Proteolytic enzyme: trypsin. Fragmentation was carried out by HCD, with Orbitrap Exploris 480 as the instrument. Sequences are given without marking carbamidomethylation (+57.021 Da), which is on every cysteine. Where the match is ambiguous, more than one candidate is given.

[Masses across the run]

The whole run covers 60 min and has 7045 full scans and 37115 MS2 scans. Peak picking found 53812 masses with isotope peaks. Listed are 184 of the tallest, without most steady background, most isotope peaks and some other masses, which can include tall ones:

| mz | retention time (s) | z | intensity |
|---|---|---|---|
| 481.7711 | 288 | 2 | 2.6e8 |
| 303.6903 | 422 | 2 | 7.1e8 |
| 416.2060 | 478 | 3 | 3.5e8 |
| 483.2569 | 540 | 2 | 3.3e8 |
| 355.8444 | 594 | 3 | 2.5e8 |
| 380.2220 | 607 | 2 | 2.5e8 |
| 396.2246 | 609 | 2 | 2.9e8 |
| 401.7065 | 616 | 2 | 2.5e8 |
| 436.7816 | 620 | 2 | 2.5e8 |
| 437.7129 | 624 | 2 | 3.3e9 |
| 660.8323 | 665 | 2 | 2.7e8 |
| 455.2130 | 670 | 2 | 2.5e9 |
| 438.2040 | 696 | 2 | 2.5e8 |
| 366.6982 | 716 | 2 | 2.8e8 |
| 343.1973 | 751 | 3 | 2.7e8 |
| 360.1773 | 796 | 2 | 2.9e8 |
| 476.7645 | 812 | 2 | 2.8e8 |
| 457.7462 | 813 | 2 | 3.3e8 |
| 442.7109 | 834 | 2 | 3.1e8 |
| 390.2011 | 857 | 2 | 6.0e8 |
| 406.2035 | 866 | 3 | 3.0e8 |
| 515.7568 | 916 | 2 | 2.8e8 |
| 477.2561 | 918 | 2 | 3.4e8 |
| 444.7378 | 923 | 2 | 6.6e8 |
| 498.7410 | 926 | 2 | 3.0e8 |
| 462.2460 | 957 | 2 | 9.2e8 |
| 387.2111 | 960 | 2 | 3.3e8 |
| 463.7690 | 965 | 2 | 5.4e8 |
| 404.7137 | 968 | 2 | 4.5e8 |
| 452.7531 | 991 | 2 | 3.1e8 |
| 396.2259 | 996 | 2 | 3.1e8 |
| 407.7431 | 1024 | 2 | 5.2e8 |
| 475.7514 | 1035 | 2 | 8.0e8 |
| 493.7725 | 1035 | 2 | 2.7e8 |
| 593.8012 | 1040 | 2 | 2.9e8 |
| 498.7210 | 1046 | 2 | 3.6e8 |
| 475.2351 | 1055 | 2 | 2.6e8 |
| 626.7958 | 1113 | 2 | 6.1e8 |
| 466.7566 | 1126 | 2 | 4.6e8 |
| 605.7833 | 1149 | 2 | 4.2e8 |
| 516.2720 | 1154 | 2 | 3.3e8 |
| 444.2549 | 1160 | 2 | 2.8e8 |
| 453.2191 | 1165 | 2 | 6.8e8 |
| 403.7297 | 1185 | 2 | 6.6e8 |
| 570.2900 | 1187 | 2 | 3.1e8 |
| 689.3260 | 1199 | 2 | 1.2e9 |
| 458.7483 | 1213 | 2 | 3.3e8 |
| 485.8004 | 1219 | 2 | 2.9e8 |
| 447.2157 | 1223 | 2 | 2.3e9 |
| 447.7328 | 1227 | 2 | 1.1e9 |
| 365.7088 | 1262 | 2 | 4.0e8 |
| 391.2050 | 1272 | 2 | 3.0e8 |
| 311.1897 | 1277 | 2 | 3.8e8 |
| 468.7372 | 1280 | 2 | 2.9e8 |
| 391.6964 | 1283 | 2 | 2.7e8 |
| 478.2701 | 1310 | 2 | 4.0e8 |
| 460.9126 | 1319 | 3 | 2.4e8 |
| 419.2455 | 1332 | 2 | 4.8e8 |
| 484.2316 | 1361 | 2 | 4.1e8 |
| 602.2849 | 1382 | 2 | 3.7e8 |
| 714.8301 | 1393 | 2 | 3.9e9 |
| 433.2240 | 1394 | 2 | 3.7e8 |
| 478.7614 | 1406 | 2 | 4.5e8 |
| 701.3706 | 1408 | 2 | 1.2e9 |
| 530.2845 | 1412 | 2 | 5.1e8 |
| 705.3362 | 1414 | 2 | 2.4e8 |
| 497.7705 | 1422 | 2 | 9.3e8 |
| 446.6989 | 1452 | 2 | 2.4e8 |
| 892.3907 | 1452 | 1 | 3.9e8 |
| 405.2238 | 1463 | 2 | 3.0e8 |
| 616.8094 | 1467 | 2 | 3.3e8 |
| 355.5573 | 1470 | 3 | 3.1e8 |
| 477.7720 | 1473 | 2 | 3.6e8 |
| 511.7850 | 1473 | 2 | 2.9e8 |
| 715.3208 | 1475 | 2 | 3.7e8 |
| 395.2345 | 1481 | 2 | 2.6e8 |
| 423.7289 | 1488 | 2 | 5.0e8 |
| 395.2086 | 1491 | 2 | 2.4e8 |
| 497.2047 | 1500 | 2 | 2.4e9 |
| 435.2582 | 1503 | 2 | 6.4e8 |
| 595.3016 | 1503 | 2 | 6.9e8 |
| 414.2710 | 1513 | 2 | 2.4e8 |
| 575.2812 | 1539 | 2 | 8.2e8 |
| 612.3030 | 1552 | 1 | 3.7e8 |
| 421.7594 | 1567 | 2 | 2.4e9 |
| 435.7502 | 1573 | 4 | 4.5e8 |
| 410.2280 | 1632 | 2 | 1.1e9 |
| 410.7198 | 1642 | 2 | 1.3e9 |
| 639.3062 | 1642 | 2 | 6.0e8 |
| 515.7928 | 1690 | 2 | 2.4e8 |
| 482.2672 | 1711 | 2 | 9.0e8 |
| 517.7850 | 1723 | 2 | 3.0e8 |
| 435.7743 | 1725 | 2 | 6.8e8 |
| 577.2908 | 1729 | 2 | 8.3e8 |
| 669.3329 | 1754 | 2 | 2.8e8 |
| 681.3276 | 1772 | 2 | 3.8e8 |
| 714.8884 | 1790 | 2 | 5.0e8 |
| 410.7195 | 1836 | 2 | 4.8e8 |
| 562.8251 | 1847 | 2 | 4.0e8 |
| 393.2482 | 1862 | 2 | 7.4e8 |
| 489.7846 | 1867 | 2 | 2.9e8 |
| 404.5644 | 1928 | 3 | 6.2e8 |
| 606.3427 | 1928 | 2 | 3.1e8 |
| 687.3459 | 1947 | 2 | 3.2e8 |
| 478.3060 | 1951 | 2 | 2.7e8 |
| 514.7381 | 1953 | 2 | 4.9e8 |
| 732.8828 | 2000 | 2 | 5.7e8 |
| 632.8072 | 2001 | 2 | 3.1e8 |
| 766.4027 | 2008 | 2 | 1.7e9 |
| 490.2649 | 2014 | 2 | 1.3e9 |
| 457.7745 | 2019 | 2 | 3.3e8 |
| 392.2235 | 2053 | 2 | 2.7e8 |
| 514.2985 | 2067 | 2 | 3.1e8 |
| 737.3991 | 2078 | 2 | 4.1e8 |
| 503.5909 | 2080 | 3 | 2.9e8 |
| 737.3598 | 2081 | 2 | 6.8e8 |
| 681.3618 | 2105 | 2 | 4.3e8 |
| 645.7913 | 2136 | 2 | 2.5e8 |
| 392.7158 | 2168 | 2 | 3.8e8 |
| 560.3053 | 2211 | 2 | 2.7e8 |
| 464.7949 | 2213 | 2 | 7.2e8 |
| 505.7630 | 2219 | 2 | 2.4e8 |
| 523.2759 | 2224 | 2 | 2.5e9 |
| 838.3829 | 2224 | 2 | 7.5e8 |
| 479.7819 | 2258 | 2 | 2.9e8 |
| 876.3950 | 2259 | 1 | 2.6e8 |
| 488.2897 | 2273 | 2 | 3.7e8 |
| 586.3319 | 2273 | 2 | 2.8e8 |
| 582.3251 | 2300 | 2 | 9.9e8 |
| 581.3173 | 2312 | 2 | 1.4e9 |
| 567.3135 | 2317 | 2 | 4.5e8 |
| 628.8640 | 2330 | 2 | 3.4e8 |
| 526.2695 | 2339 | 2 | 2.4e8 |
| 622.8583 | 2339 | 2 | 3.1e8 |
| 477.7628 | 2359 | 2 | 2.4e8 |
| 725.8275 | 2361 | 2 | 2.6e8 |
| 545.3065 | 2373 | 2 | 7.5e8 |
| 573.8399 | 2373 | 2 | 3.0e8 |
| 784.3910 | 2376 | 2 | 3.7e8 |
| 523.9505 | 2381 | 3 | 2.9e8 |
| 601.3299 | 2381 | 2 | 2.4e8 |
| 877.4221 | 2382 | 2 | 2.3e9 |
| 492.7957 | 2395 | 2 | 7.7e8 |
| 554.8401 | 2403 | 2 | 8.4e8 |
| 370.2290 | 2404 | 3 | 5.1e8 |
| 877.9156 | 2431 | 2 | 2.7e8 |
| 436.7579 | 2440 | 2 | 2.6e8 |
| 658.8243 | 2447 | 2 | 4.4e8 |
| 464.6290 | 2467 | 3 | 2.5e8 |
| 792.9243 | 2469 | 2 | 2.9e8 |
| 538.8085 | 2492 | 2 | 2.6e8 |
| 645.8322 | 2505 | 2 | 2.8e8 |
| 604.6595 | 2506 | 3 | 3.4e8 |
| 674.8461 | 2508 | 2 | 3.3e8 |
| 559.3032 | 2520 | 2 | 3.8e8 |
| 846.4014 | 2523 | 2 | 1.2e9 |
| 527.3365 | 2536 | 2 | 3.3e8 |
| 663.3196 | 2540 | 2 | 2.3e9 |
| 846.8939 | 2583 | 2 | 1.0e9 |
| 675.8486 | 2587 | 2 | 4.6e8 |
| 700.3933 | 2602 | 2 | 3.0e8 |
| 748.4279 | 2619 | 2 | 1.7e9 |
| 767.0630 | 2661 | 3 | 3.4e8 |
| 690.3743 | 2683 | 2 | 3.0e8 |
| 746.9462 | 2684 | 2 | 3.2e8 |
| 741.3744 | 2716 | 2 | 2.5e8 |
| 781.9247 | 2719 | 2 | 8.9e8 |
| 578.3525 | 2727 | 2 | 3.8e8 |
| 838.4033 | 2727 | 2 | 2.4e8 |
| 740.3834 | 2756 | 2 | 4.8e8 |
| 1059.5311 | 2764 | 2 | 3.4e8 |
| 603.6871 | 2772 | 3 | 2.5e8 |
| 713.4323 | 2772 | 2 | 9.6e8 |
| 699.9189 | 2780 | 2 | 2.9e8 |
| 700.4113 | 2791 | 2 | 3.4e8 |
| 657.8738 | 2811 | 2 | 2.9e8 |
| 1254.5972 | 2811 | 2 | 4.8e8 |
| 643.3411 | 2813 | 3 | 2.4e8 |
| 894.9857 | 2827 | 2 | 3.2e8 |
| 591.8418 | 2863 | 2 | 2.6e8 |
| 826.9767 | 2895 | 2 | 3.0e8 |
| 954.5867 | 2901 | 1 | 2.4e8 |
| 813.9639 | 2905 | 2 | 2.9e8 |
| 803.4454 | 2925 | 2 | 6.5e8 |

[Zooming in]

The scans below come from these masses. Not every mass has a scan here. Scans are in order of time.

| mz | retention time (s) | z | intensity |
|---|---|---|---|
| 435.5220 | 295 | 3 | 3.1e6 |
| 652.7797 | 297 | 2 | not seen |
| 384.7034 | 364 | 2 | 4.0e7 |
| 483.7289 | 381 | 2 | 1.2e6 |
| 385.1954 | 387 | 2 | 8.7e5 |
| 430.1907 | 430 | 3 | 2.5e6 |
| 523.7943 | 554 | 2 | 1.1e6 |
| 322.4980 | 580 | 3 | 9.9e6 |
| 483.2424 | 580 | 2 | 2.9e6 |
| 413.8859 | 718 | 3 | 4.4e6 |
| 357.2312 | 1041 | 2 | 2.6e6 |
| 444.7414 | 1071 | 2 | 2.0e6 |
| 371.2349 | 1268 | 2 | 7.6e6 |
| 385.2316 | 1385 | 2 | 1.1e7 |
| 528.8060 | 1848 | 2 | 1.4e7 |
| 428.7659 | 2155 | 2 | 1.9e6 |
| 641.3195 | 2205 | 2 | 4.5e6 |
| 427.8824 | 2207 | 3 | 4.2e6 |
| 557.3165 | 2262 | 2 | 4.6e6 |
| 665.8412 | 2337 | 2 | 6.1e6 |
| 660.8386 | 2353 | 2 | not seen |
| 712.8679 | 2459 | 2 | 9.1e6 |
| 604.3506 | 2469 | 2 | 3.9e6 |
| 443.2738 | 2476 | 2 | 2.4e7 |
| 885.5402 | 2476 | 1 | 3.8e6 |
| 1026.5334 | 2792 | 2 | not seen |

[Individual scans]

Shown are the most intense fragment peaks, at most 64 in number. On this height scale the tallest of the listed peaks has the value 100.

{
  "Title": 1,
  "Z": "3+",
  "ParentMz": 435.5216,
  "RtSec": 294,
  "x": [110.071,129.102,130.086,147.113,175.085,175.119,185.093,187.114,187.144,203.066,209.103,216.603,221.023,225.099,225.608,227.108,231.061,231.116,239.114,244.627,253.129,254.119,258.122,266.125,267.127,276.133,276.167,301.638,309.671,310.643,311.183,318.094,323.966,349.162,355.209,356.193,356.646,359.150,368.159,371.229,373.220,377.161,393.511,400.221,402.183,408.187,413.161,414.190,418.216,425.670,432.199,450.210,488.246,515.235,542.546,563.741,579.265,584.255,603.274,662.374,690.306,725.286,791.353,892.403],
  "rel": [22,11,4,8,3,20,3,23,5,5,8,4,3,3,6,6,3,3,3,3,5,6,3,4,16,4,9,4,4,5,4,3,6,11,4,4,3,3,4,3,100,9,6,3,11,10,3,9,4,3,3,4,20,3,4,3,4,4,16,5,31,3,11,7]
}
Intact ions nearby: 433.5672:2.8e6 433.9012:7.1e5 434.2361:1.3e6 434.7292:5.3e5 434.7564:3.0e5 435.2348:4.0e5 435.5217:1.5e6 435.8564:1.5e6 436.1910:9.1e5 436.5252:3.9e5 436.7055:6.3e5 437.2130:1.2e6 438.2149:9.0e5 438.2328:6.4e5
Identified fragments:
175.12	y1
276.17	y2
373.22	y3
187.11	y3++
488.25	y4
244.63	y4++
603.27	y5
690.31	y6
791.35	y7
892.40	y8
515.24	y9++
579.27	y11++
413.16	b4
355.21	y3-H2O
356.19	y3-NH3
349.16	b4-CH4SO
450.21	b5-CH4SO
414.19	p-CH4SO+++
203.07	internal-SD
209.10	internal-AH
231.06	internal-DD
239.11	internal-HT
266.13	internal-GAH
318.09	internal-SDD
110.07	imm H
Match: M[Oxidation]GAHTTSDDPTR
Match confidence: 0.99

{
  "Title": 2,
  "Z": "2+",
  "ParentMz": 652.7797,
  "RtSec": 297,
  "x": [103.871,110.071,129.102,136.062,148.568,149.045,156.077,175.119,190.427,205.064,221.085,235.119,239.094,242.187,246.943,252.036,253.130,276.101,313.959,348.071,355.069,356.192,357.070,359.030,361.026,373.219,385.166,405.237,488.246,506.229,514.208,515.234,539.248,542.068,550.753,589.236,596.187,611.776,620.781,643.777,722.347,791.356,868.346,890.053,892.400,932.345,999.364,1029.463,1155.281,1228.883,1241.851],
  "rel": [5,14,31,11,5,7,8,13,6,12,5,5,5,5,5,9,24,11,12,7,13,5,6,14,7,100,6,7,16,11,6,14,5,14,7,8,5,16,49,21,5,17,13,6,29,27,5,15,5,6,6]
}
The same neutral mass as scan 1, in a different charge state and at about the same time. Shared peaks include that scan's y1, y3, y4, y7, y8 and y9++.
Identified fragments:
175.12	y1
373.22	y3
488.25	y4
791.36	y7
892.40	y8
1029.46	y9
515.23	y9++
550.75	y10++
205.06	b2
276.10	b3
514.21	b5
932.35	b9
356.19	y3-NH3
506.23	y9-H2O++
868.35	b9-CH4SO
620.78	p-CH4SO++
643.78	p-H2O++
110.07	imm H
Match: M[Oxidation]GAHTTSDDPTR
Match confidence: 0.99

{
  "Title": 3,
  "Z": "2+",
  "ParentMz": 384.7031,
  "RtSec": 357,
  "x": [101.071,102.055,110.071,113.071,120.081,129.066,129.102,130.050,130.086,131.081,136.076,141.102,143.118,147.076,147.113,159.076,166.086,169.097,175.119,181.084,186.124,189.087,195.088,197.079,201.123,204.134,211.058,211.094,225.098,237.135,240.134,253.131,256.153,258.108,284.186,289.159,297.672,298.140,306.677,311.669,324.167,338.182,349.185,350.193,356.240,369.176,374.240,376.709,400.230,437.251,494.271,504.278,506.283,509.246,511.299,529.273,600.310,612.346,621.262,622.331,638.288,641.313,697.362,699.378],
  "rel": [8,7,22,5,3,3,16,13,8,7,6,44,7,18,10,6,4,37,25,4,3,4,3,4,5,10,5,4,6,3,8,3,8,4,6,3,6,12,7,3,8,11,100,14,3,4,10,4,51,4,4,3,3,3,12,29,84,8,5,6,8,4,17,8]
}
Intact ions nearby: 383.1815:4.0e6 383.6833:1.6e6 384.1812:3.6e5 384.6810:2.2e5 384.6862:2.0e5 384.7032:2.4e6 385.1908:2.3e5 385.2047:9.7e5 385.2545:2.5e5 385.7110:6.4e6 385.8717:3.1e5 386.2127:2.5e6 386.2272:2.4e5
Identified fragments:
175.12	y1
400.23	y3
529.27	y4
600.31	y5
697.36	y6
349.19	y6++
169.10	b2
240.13	b3
369.18	b4
141.10	a2
298.14	internal-PAE
101.07	imm Q
102.06	imm E
Match: APAEPQR
Match confidence: 0.95

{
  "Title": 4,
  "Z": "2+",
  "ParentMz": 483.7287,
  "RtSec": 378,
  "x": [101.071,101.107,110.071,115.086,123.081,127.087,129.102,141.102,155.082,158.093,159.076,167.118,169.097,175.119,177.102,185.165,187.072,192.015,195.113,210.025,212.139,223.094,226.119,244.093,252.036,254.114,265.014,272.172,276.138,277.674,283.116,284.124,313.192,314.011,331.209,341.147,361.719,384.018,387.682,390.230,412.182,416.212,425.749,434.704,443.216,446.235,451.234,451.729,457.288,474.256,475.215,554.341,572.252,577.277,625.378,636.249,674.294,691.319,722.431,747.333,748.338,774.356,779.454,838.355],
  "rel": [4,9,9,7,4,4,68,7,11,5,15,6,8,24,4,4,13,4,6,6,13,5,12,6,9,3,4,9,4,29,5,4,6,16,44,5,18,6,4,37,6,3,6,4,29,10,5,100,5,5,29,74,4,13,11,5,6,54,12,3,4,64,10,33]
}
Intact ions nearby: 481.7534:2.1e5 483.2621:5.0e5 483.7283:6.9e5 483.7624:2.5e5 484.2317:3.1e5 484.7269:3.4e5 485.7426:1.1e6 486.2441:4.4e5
Identified fragments:
175.12	y1
331.21	y3
446.24	y4
577.28	y5
691.32	y6
838.36	y7
276.14	b2
636.25	b5
158.09	y1-NH3
674.29	y6-NH3
774.36	y7-CH4SO
212.14	b2-CH4SO
572.25	b5-CH4SO
101.11	a1
451.73	p-CH4SO++
475.22	p-NH3++
Match: KM[Oxidation]NMDGVR
Match confidence: 0.99

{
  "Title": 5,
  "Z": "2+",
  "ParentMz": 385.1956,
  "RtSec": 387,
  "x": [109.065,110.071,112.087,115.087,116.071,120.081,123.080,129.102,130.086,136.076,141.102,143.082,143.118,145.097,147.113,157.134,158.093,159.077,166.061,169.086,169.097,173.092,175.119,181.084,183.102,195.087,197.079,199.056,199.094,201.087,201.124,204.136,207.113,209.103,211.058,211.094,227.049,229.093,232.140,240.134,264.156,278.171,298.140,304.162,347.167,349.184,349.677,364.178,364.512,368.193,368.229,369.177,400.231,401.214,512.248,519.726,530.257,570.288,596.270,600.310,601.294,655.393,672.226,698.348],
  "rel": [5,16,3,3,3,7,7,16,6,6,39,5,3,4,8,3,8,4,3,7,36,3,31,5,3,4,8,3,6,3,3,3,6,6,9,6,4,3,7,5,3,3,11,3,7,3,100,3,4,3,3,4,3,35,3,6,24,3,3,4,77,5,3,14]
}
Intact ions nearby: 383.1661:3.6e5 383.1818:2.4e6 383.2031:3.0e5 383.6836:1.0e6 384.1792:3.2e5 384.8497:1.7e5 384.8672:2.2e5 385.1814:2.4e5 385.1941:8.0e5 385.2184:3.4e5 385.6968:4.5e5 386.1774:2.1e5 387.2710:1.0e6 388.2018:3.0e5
Compared with scan 3, this peptide measures about 0.99 Da heavier. Shared peaks include that scan's b2, b3, b4 and y1. Shifted by that mass, divided by the ion's charge: that scan's y3 to 401.21, y4 to 530.26, y5 to 601.29, y6 to 698.35, y6++ to 349.68.
Identified fragments:
175.12	y1
304.16	y2
401.21	y3
530.26	y4
601.29	y5
698.35	y6
349.68	y6++
169.10	b2
240.13	b3
369.18	b4
158.09	y1-NH3
512.25	y4-H2O
141.10	a2
173.09	internal-AE-CO
201.09	internal-AE
298.14	internal-PAE
112.09	imm R-NH3
Match: APAEPQ[Deamidated]R
Match confidence: 0.99

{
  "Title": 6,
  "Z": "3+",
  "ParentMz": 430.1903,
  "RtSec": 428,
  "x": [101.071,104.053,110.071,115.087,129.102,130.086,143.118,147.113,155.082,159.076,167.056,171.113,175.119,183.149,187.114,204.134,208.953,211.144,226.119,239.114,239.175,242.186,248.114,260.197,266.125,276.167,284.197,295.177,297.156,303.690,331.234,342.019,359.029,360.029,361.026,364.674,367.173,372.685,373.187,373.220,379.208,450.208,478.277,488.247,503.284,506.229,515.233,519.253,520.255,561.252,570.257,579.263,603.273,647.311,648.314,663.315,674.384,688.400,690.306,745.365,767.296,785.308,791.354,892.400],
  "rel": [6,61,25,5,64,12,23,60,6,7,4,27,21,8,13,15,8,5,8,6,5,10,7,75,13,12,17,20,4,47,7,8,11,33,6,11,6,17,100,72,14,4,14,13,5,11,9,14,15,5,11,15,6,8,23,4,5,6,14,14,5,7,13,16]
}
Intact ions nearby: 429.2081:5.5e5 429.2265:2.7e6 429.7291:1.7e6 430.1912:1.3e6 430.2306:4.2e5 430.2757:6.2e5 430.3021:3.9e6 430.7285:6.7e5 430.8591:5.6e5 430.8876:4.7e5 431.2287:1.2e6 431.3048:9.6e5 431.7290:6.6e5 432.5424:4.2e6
Relative to scan 1, this peptide measures about 15.99 Da lighter. Recurring here: scan 1's y3++, y4, y5, y6, y7, y8, y9++ and y11++.
Identified fragments:
175.12	y1
276.17	y2
373.22	y3
187.11	y3++
488.25	y4
603.27	y5
690.31	y6
791.35	y7
892.40	y8
515.23	y9++
579.26	y11++
506.23	y9-H2O++
570.26	y11-H2O++
266.13	internal-GAH
367.17	internal-GAHT
104.05	imm M
110.07	imm H
Match: MGAHTTSDDPTR
Match confidence: 0.99

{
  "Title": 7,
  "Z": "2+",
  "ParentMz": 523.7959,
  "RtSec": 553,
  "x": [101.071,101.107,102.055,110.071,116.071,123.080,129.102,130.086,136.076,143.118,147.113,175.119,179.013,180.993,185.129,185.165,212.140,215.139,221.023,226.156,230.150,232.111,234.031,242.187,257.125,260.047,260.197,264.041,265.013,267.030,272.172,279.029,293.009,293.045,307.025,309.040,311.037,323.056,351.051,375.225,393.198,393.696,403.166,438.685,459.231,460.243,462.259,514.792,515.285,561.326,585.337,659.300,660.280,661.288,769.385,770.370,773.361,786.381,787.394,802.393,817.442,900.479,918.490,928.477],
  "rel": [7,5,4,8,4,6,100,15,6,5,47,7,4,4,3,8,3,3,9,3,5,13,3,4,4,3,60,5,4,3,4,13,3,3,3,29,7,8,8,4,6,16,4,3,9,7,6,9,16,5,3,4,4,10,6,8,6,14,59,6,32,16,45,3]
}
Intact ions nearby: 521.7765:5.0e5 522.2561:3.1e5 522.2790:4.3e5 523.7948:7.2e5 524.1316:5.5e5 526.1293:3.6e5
Identified fragments:
147.11	y1
260.20	y2
375.23	y3
462.26	y4
561.33	y5
817.44	y8
918.49	y9
230.15	b2
585.34	b6
787.39	b8
900.48	b9
129.10	y1-H2O
130.09	y1-NH3
242.19	y2-H2O
212.14	b2-H2O
769.39	b8-H2O
770.37	b8-NH3
101.11	a1
514.79	p-H2O++
515.29	p-NH3++
257.13	internal-GAQ
101.07	imm Q
Match: KTGAQVSDIK
Match confidence: 0.99

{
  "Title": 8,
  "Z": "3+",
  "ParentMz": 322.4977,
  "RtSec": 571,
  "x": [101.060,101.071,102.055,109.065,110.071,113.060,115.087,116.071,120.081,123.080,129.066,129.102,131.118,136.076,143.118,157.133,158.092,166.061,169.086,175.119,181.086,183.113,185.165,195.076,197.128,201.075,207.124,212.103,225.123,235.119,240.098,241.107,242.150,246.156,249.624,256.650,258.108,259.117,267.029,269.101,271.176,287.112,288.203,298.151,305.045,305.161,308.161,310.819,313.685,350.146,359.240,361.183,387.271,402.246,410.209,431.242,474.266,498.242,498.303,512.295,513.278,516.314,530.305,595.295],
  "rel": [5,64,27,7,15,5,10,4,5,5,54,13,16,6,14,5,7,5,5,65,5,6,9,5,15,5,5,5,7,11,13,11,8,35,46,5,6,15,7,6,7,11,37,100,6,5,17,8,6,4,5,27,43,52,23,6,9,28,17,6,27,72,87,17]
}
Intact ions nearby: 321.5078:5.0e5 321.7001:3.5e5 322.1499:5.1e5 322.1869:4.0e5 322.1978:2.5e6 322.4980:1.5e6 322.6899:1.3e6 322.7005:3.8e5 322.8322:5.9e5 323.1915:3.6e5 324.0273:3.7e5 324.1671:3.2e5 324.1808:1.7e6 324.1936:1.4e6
Identified fragments:
175.12	y1
246.16	y2
361.18	y3
498.24	y4
249.62	y4++
595.30	y5
298.15	y5++
258.11	b2
158.09	y1-NH3
410.21	y7-NH3++
240.10	b2-H2O
102.06	a1
350.15	internal-PHD
101.07	imm Q
110.07	imm H
Match: EQIPHDAR
Match confidence: 0.99

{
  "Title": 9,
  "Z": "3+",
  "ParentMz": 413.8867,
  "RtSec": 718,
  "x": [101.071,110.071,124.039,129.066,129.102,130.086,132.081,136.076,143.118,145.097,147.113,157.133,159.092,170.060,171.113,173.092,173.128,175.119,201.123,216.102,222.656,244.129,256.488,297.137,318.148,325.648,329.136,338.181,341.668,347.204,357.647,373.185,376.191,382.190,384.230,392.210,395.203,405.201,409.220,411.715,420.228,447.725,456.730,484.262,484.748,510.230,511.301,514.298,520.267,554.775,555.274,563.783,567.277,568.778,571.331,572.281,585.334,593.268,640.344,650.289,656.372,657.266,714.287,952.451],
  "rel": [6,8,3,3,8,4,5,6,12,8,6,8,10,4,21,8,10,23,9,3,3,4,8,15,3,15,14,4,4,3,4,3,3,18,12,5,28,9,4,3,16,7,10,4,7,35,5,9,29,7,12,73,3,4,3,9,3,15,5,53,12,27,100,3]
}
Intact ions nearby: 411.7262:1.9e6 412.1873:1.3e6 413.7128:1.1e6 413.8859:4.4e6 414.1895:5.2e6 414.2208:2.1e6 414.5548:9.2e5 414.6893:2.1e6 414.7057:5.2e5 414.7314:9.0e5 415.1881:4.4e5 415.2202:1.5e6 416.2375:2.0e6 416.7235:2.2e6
Identified fragments:
175.12	y1
222.66	y3++
420.23	y6++
484.75	y7++
520.27	y8++
563.78	y9++
376.19	y9+++
201.12	b2
411.72	y6-NH3++
554.78	y9-H2O++
555.27	y9-NH3++
173.13	a2
110.07	imm H
Match: LSAEHEELRR
Match confidence: 0.95

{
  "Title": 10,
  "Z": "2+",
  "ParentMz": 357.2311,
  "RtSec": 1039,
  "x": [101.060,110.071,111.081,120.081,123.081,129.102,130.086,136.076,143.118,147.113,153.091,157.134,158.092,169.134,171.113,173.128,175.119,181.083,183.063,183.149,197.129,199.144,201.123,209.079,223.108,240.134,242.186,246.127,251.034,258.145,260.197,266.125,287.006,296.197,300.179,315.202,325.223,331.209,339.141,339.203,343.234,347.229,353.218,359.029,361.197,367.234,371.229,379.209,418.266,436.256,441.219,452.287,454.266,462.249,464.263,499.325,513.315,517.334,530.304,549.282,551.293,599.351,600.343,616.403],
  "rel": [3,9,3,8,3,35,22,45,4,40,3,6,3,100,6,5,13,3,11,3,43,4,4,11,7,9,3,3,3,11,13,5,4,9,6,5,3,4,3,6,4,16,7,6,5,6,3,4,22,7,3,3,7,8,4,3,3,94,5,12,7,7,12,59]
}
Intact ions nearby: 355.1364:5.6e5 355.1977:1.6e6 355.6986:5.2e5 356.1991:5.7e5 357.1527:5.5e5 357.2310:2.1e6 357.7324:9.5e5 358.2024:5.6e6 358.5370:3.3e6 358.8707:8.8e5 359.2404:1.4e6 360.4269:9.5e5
Identified fragments:
147.11	y1
260.20	y2
347.23	y3
418.27	y4
517.33	y5
616.40	y6
197.13	b2
296.20	b3
367.23	b4
454.27	b5
129.10	y1-H2O
130.09	y1-NH3
242.19	y2-H2O
201.12	y4-NH3++
499.33	y5-H2O
436.26	b5-H2O
169.13	a2
143.12	internal-VA-CO
171.11	internal-VA
199.14	internal-VV
240.13	internal-VAS-H2O
258.15	internal-VAS
371.23	internal-VASI
Match: PVVASIK
Match confidence: 0.99

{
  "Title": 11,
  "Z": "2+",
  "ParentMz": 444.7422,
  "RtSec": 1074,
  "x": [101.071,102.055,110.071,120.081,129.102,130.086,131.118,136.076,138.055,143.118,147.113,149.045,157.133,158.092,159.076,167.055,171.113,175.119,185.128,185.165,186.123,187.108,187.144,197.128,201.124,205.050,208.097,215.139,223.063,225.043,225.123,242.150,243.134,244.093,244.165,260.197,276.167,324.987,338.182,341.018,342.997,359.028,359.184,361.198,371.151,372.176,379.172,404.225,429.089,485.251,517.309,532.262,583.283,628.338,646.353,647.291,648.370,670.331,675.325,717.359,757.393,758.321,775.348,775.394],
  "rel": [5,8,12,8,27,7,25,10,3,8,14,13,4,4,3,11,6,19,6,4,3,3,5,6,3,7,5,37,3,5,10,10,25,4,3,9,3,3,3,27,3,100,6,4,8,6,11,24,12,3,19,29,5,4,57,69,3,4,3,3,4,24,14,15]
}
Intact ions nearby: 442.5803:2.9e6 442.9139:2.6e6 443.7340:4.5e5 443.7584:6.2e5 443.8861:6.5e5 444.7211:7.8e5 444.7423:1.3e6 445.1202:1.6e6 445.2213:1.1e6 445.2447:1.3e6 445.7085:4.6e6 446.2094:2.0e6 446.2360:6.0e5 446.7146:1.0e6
Identified fragments:
175.12	y1
276.17	y2
404.23	y4
517.31	y5
646.35	y6
775.39	y7
243.13	b2
372.18	b3
158.09	y1-NH3
628.34	y6-H2O
225.12	b2-H2O
215.14	a2
242.15	internal-LGA
102.06	imm E
Match: LQ[Deamidated]ELGATR
Match confidence: 0.99

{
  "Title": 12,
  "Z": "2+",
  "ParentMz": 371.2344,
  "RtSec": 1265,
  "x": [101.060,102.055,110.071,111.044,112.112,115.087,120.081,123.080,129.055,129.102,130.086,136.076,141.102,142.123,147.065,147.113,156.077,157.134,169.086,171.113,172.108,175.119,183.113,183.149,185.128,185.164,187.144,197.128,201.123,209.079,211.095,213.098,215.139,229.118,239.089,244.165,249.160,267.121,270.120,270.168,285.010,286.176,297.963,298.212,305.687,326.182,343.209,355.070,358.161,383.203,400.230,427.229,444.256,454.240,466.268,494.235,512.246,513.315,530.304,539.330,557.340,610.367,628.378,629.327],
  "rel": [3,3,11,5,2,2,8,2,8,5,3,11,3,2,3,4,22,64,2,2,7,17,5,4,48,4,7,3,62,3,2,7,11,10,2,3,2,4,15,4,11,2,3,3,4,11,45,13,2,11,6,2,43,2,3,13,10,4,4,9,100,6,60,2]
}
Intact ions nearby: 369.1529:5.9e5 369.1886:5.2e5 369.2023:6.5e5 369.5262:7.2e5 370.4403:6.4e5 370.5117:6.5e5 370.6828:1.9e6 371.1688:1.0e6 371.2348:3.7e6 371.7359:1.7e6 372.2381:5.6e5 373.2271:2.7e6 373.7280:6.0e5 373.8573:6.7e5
Identified fragments:
175.12	y1
343.21	y3
444.26	y4
557.34	y5
628.38	y6
185.13	b2
298.21	b3
326.18	y3-NH3
427.23	y4-NH3
539.33	y5-H2O
270.17	y5-H2O++
610.37	y6-H2O
305.69	y6-H2O++
157.13	a2
187.14	internal-LT-CO
197.13	internal-LT-H2O
215.14	internal-LT
286.18	internal-ALT
Match: LALTPAR
Match confidence: 0.95

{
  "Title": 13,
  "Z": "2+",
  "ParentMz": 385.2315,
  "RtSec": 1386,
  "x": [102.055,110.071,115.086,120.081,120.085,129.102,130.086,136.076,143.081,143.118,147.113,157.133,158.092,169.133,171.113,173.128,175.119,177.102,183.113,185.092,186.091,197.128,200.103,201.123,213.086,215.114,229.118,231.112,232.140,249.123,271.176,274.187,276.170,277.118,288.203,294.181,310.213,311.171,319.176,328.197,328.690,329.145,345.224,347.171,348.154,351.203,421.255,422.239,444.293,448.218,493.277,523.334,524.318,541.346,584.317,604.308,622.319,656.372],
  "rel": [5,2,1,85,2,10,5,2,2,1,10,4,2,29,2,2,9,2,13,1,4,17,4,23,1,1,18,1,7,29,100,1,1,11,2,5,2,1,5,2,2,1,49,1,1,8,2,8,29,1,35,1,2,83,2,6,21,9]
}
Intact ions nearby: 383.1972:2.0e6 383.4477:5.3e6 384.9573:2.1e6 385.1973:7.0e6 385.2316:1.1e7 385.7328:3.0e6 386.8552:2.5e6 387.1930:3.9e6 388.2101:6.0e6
Identified fragments:
175.12	y1
232.14	y2
345.22	y3
444.29	y4
541.35	y5
271.18	y5++
656.37	y6
328.69	y6++
229.12	b2
158.09	y1-NH3
215.11	y2-NH3
328.20	y3-NH3
524.32	y5-NH3
201.12	a2
143.12	internal-IG-CO
169.13	internal-PV-CO
171.11	internal-IG
185.09	internal-DP-CO
197.13	internal-PV
213.09	internal-DP
310.21	internal-PVI
Match: LDPVIGR
Match confidence: 0.95

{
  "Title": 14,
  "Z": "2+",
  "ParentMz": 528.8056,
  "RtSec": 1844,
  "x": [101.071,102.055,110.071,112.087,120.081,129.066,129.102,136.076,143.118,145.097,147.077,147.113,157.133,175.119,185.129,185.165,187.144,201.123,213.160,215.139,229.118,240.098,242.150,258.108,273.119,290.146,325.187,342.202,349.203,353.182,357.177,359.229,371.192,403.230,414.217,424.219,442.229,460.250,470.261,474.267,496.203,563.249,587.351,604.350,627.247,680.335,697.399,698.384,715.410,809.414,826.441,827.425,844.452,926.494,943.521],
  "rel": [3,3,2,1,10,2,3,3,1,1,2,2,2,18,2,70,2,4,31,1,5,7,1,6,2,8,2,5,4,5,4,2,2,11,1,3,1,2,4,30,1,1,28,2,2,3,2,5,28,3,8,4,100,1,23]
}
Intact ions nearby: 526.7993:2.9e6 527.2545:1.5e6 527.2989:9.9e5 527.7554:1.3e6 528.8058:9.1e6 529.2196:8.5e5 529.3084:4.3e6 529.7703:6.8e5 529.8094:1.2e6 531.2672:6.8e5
Identified fragments:
175.12	y1
290.15	y2
403.23	y3
474.27	y4
587.35	y5
715.41	y6
844.45	y7
943.52	y8
213.16	b2
342.20	b3
470.26	b4
273.12	y2-NH3
697.40	y6-H2O
698.38	y6-NH3
349.20	y6-H2O++
826.44	y7-H2O
827.43	y7-NH3
414.22	y7-NH3++
926.49	y8-NH3
185.17	a2
157.13	internal-LA-CO
185.13	internal-LA
201.12	internal-VE-CO
229.12	internal-VE
240.10	internal-EQ-H2O
242.15	internal-QL
258.11	internal-EQ
353.18	internal-EQL-H2O
357.18	internal-VEQ
371.19	internal-EQL
442.23	internal-EQLA
101.07	imm Q
102.06	imm E
112.09	imm R-NH3
Match: IVEQLAIDR
Match confidence: 0.99

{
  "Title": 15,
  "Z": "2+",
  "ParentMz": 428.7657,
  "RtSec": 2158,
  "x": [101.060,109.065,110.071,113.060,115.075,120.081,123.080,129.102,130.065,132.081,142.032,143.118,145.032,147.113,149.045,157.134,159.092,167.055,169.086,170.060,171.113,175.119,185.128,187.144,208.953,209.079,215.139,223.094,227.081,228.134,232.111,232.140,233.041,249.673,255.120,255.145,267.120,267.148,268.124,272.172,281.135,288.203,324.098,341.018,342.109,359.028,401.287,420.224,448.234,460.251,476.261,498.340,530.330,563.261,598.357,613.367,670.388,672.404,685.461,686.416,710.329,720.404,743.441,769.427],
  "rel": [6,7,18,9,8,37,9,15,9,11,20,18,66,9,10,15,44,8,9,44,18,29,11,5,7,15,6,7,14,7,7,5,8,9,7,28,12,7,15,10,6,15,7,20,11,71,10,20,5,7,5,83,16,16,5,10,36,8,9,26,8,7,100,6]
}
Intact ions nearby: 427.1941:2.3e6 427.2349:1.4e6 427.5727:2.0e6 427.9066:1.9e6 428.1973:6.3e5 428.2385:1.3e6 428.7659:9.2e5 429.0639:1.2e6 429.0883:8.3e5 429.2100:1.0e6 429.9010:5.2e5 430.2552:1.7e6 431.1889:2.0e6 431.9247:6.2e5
Identified fragments:
175.12	y1
288.20	y2
401.29	y3
530.33	y4
686.42	y6
743.44	y7
171.11	b2
228.13	b3
143.12	a2
Match: IGGVELLR
Match confidence: 0.99

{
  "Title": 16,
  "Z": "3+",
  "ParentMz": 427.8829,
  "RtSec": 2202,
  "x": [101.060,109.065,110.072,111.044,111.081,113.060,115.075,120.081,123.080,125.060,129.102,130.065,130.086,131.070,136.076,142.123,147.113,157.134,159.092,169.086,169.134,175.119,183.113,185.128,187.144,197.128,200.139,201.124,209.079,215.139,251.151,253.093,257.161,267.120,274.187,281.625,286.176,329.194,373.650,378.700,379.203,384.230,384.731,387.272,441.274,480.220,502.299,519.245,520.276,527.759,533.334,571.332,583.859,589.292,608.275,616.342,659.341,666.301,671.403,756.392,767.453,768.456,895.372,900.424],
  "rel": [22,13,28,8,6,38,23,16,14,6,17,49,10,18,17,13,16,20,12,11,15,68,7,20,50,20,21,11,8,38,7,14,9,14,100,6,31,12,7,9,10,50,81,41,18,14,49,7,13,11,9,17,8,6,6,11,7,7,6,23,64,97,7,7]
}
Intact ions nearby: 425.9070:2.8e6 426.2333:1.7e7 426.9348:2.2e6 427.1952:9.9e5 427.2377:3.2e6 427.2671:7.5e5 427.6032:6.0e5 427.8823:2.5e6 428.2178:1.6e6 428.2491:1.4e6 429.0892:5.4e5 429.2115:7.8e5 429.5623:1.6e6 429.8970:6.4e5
Identified fragments:
175.12	y1
274.19	y2
387.27	y3
502.30	y4
616.34	y5
527.76	y8++
480.22	b4
666.30	b5
895.37	b7
257.16	y2-NH3
900.42	y7-NH3
519.25	y8-NH3++
200.14	a2
110.07	imm H
159.09	imm W
Match: NIHDWNDLVR
Match confidence: 0.99

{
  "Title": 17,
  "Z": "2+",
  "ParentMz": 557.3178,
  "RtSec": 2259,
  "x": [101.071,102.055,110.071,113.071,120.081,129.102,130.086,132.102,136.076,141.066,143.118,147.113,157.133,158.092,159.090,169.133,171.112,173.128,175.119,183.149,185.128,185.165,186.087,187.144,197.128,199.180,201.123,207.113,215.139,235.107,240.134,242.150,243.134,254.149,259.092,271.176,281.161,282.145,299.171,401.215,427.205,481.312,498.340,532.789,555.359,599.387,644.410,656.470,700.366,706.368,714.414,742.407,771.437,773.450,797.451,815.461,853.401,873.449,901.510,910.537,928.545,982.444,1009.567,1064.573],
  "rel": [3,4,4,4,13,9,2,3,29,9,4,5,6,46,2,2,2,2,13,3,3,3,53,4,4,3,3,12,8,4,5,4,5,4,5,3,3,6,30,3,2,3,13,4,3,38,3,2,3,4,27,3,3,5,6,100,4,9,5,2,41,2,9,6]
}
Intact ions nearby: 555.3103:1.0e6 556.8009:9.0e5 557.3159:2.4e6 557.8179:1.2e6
Identified fragments:
175.12	y1
498.34	y4
599.39	y5
714.41	y6
815.46	y7
928.55	y8
186.09	b2
299.17	b3
481.31	y4-NH3
797.45	y7-H2O
910.54	y8-H2O
281.16	b3-H2O
282.15	b3-NH3
158.09	a2
271.18	a3
157.13	internal-AI-CO
185.13	internal-AI
187.14	internal-IT-CO
197.13	internal-IT-H2O
215.14	internal-IT
Match: NAITDTPLLR
Match confidence: 0.99

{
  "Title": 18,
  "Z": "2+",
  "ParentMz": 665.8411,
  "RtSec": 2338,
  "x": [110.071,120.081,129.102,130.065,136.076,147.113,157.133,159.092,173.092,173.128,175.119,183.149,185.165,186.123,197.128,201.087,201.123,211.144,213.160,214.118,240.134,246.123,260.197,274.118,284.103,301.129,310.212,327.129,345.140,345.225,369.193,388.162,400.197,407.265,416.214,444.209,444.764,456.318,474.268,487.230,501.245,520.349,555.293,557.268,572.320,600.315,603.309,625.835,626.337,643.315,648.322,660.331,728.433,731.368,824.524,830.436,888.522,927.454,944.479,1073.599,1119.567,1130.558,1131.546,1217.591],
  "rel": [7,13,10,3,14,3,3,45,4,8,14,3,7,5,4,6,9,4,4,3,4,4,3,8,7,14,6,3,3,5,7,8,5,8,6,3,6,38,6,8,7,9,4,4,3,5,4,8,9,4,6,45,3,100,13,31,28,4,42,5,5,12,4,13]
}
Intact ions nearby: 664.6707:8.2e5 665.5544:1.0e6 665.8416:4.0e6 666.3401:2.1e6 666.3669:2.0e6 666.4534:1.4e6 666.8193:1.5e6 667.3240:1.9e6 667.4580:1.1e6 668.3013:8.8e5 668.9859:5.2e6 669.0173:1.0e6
Identified fragments:
175.12	y1
345.23	y3
474.27	y4
603.31	y5
660.33	y6
731.37	y7
830.44	y8
944.48	y9
1130.56	y10
1217.59	y11
201.12	b2
501.25	b4
600.32	b5
927.45	y9-NH3
557.27	y10-NH3++
369.19	b3-H2O
173.13	a2
572.32	a5
173.09	internal-EA-CO
186.12	internal-NV-CO
201.09	internal-EA
214.12	internal-NV
246.12	internal-SW-CO
274.12	internal-SW
301.13	internal-WN
388.16	internal-SWN
400.20	internal-WNV
487.23	internal-SWNV
159.09	imm W
Match: ISWNVAGEEAVR
Match confidence: 0.99

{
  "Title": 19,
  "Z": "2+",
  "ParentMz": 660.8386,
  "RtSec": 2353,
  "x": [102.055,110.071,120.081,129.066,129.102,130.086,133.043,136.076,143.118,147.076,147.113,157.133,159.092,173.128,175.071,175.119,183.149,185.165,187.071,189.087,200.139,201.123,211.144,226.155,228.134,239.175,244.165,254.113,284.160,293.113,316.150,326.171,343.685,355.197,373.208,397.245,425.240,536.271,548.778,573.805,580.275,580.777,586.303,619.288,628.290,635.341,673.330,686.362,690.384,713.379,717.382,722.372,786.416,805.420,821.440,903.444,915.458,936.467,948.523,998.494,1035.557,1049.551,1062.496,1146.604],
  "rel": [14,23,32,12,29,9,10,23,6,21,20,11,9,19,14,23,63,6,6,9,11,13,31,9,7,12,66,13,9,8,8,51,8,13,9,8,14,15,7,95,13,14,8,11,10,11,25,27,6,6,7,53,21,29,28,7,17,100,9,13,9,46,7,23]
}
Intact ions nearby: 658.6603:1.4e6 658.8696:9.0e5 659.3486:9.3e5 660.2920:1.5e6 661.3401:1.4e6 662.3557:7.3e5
Identified fragments:
147.11	y1
244.17	y2
373.21	y3
536.27	y4
635.34	y5
722.37	y6
821.44	y7
936.47	y8
1049.55	y9
1146.60	y10
573.81	y10++
175.07	b2
129.10	y1-H2O
130.09	y1-NH3
226.16	y2-H2O
355.20	y3-H2O
254.11	b3-H2O
147.08	a2
183.15	internal-PL-CO
211.14	internal-PL
293.11	internal-YE
326.17	internal-PLD
425.24	internal-PLDV
102.06	imm E
136.08	imm Y
Match: SSPLDVSVYEPK
Match confidence: 0.99

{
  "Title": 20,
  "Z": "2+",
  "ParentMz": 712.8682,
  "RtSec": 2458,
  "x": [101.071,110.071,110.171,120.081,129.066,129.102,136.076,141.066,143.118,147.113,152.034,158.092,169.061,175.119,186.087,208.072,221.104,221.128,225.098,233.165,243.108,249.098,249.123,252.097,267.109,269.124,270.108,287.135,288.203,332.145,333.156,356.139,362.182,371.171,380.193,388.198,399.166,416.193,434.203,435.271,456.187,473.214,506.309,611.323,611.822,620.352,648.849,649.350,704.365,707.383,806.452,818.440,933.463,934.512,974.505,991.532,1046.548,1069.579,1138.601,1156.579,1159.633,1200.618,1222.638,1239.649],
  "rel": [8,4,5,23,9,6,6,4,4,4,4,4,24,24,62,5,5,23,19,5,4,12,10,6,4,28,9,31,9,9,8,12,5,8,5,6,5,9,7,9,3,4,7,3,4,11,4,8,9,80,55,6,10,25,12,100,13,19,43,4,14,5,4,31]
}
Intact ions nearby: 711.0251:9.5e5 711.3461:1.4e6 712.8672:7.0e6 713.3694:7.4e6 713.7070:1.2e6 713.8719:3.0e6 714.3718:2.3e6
Identified fragments:
175.12	y1
288.20	y2
435.27	y3
506.31	y4
620.35	y5
707.38	y6
806.45	y7
934.51	y8
991.53	y9
1138.60	y10
1239.65	y11
186.09	b2
287.14	b3
434.20	b4
974.51	y9-NH3
611.32	y11-H2O++
169.06	b2-NH3
269.12	b3-H2O
270.11	b3-NH3
416.19	b4-H2O
473.21	b5-H2O
158.09	a2
221.13	internal-TF-CO
249.12	internal-TF
333.16	internal-FGQ
101.07	imm Q
120.08	imm F
611.82	y11-H2O++ isotope
Match: GQTFGQVSNAFIR
Match confidence: 0.99

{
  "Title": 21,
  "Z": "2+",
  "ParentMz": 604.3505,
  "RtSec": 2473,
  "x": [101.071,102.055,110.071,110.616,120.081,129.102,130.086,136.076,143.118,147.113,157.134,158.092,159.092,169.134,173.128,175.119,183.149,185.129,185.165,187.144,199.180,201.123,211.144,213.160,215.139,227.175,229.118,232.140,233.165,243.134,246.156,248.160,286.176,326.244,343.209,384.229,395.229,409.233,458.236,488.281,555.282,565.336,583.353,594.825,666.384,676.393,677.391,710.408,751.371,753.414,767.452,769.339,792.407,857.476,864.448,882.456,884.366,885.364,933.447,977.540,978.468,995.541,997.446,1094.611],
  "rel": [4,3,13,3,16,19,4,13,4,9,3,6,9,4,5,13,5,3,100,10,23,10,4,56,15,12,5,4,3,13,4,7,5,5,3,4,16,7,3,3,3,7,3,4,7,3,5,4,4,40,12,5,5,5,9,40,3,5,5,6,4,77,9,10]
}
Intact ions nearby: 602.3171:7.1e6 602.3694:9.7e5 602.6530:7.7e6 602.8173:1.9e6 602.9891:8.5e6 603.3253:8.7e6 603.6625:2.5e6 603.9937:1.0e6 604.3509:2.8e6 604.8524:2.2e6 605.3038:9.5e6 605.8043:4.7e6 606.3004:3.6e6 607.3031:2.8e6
Identified fragments:
147.11	y1
248.16	y2
395.23	y3
565.34	y5
666.38	y6
753.41	y7
882.46	y8
995.54	y9
1094.61	y10
213.16	b2
326.24	b3
129.10	y1-H2O
130.09	y1-NH3
864.45	y8-H2O
185.17	a2
215.14	internal-IE-CO
243.13	internal-IE
102.06	imm E
120.08	imm F
Match: IVIESTGIFTK
Match confidence: 0.99

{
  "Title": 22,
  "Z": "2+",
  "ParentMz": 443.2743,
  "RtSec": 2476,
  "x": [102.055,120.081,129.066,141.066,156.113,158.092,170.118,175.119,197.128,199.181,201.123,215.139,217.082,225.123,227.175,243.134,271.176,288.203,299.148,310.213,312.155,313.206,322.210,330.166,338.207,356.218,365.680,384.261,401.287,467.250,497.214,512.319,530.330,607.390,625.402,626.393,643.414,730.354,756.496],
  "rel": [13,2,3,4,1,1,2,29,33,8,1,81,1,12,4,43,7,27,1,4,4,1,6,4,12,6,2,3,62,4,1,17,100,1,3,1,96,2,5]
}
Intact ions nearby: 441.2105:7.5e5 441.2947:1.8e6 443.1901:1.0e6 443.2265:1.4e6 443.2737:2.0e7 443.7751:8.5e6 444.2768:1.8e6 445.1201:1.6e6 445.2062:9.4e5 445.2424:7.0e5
Identified fragments:
175.12	y1
288.20	y2
401.29	y3
530.33	y4
643.41	y5
322.21	y5++
756.50	y6
243.13	b2
356.22	b3
158.09	y1-NH3
271.18	y2-NH3
384.26	y3-NH3
512.32	y4-H2O
625.40	y5-H2O
626.39	y5-NH3
313.21	y5-H2O++
225.12	b2-H2O
338.21	b3-H2O
467.25	b4-H2O
102.06	a1
215.14	a2
199.18	internal-LL-CO
227.18	internal-LL
Match: ELLEIIR
Match confidence: 0.98

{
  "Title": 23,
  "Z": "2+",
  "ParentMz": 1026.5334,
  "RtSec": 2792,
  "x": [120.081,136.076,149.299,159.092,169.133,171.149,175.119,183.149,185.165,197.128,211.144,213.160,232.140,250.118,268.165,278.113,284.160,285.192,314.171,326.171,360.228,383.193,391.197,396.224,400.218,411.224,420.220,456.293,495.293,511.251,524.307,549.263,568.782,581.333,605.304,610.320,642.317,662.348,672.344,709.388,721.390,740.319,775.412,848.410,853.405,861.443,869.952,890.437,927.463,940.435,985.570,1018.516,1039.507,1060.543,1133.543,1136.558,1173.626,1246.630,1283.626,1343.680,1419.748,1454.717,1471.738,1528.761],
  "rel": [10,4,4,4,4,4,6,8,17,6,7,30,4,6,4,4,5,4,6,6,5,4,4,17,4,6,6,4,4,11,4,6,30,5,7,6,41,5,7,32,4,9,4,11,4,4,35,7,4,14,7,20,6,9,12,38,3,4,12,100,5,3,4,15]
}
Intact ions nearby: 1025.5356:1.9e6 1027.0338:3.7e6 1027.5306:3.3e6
Identified fragments:
175.12	y1
232.14	y2
420.22	y4
549.26	y5
662.35	y6
848.41	y8
1018.52	y10
1133.54	y11
1246.63	y12
1343.68	y13
672.34	y13++
1471.74	y14
1528.76	y15
869.95	y17++
927.46	y18++
314.17	b3
411.22	b4
524.31	b5
581.33	b6
709.39	b7
1454.72	y14-NH3
861.44	y17-NH3++
171.15	a2
183.15	internal-PL-CO
211.14	internal-PL
268.17	internal-PLG
326.17	internal-DPL
383.19	internal-DPLG
396.22	internal-PLGQ
Match: VVDPLGQPIDGLGEIESTGR
Match confidence: 0.99

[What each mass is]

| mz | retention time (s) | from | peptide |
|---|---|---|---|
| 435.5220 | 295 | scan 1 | M[Oxidation]GAHTTSDDPTR |
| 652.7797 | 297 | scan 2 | M[Oxidation]GAHTTSDDPTR |
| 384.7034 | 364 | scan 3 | APAEPQR |
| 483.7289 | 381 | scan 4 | KM[Oxidation]NMDGVR |
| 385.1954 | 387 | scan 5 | APAEPQ[Deamidated]R |
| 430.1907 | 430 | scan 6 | MGAHTTSDDPTR |
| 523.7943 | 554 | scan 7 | KTGAQVSDIK |
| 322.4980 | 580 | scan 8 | EQIPHDAR |
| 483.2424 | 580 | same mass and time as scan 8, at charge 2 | EQIPHDAR |
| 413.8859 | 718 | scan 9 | LSAEHEELRR |
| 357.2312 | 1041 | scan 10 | PVVASIK |
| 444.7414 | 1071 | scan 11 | LQ[Deamidated]ELGATR |
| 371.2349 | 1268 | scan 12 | LALTPAR |
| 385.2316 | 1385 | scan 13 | LDPVIGR |
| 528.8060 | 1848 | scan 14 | IVEQLAIDR |
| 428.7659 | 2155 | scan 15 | IGGVELLR |
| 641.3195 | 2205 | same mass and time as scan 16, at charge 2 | NIHDWNDLVR |
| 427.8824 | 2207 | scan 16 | NIHDWNDLVR |
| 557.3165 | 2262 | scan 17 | NAITDTPLLR |
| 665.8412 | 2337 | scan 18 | ISWNVAGEEAVR |
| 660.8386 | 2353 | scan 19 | SSPLDVSVYEPK |
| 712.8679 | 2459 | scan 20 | GQTFGQVSNAFIR |
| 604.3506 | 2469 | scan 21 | IVIESTGIFTK |
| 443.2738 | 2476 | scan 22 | ELLEIIR |
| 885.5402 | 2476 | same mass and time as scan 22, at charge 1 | ELLEIIR |
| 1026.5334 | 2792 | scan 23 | VVDPLGQPIDGLGEIESTGR |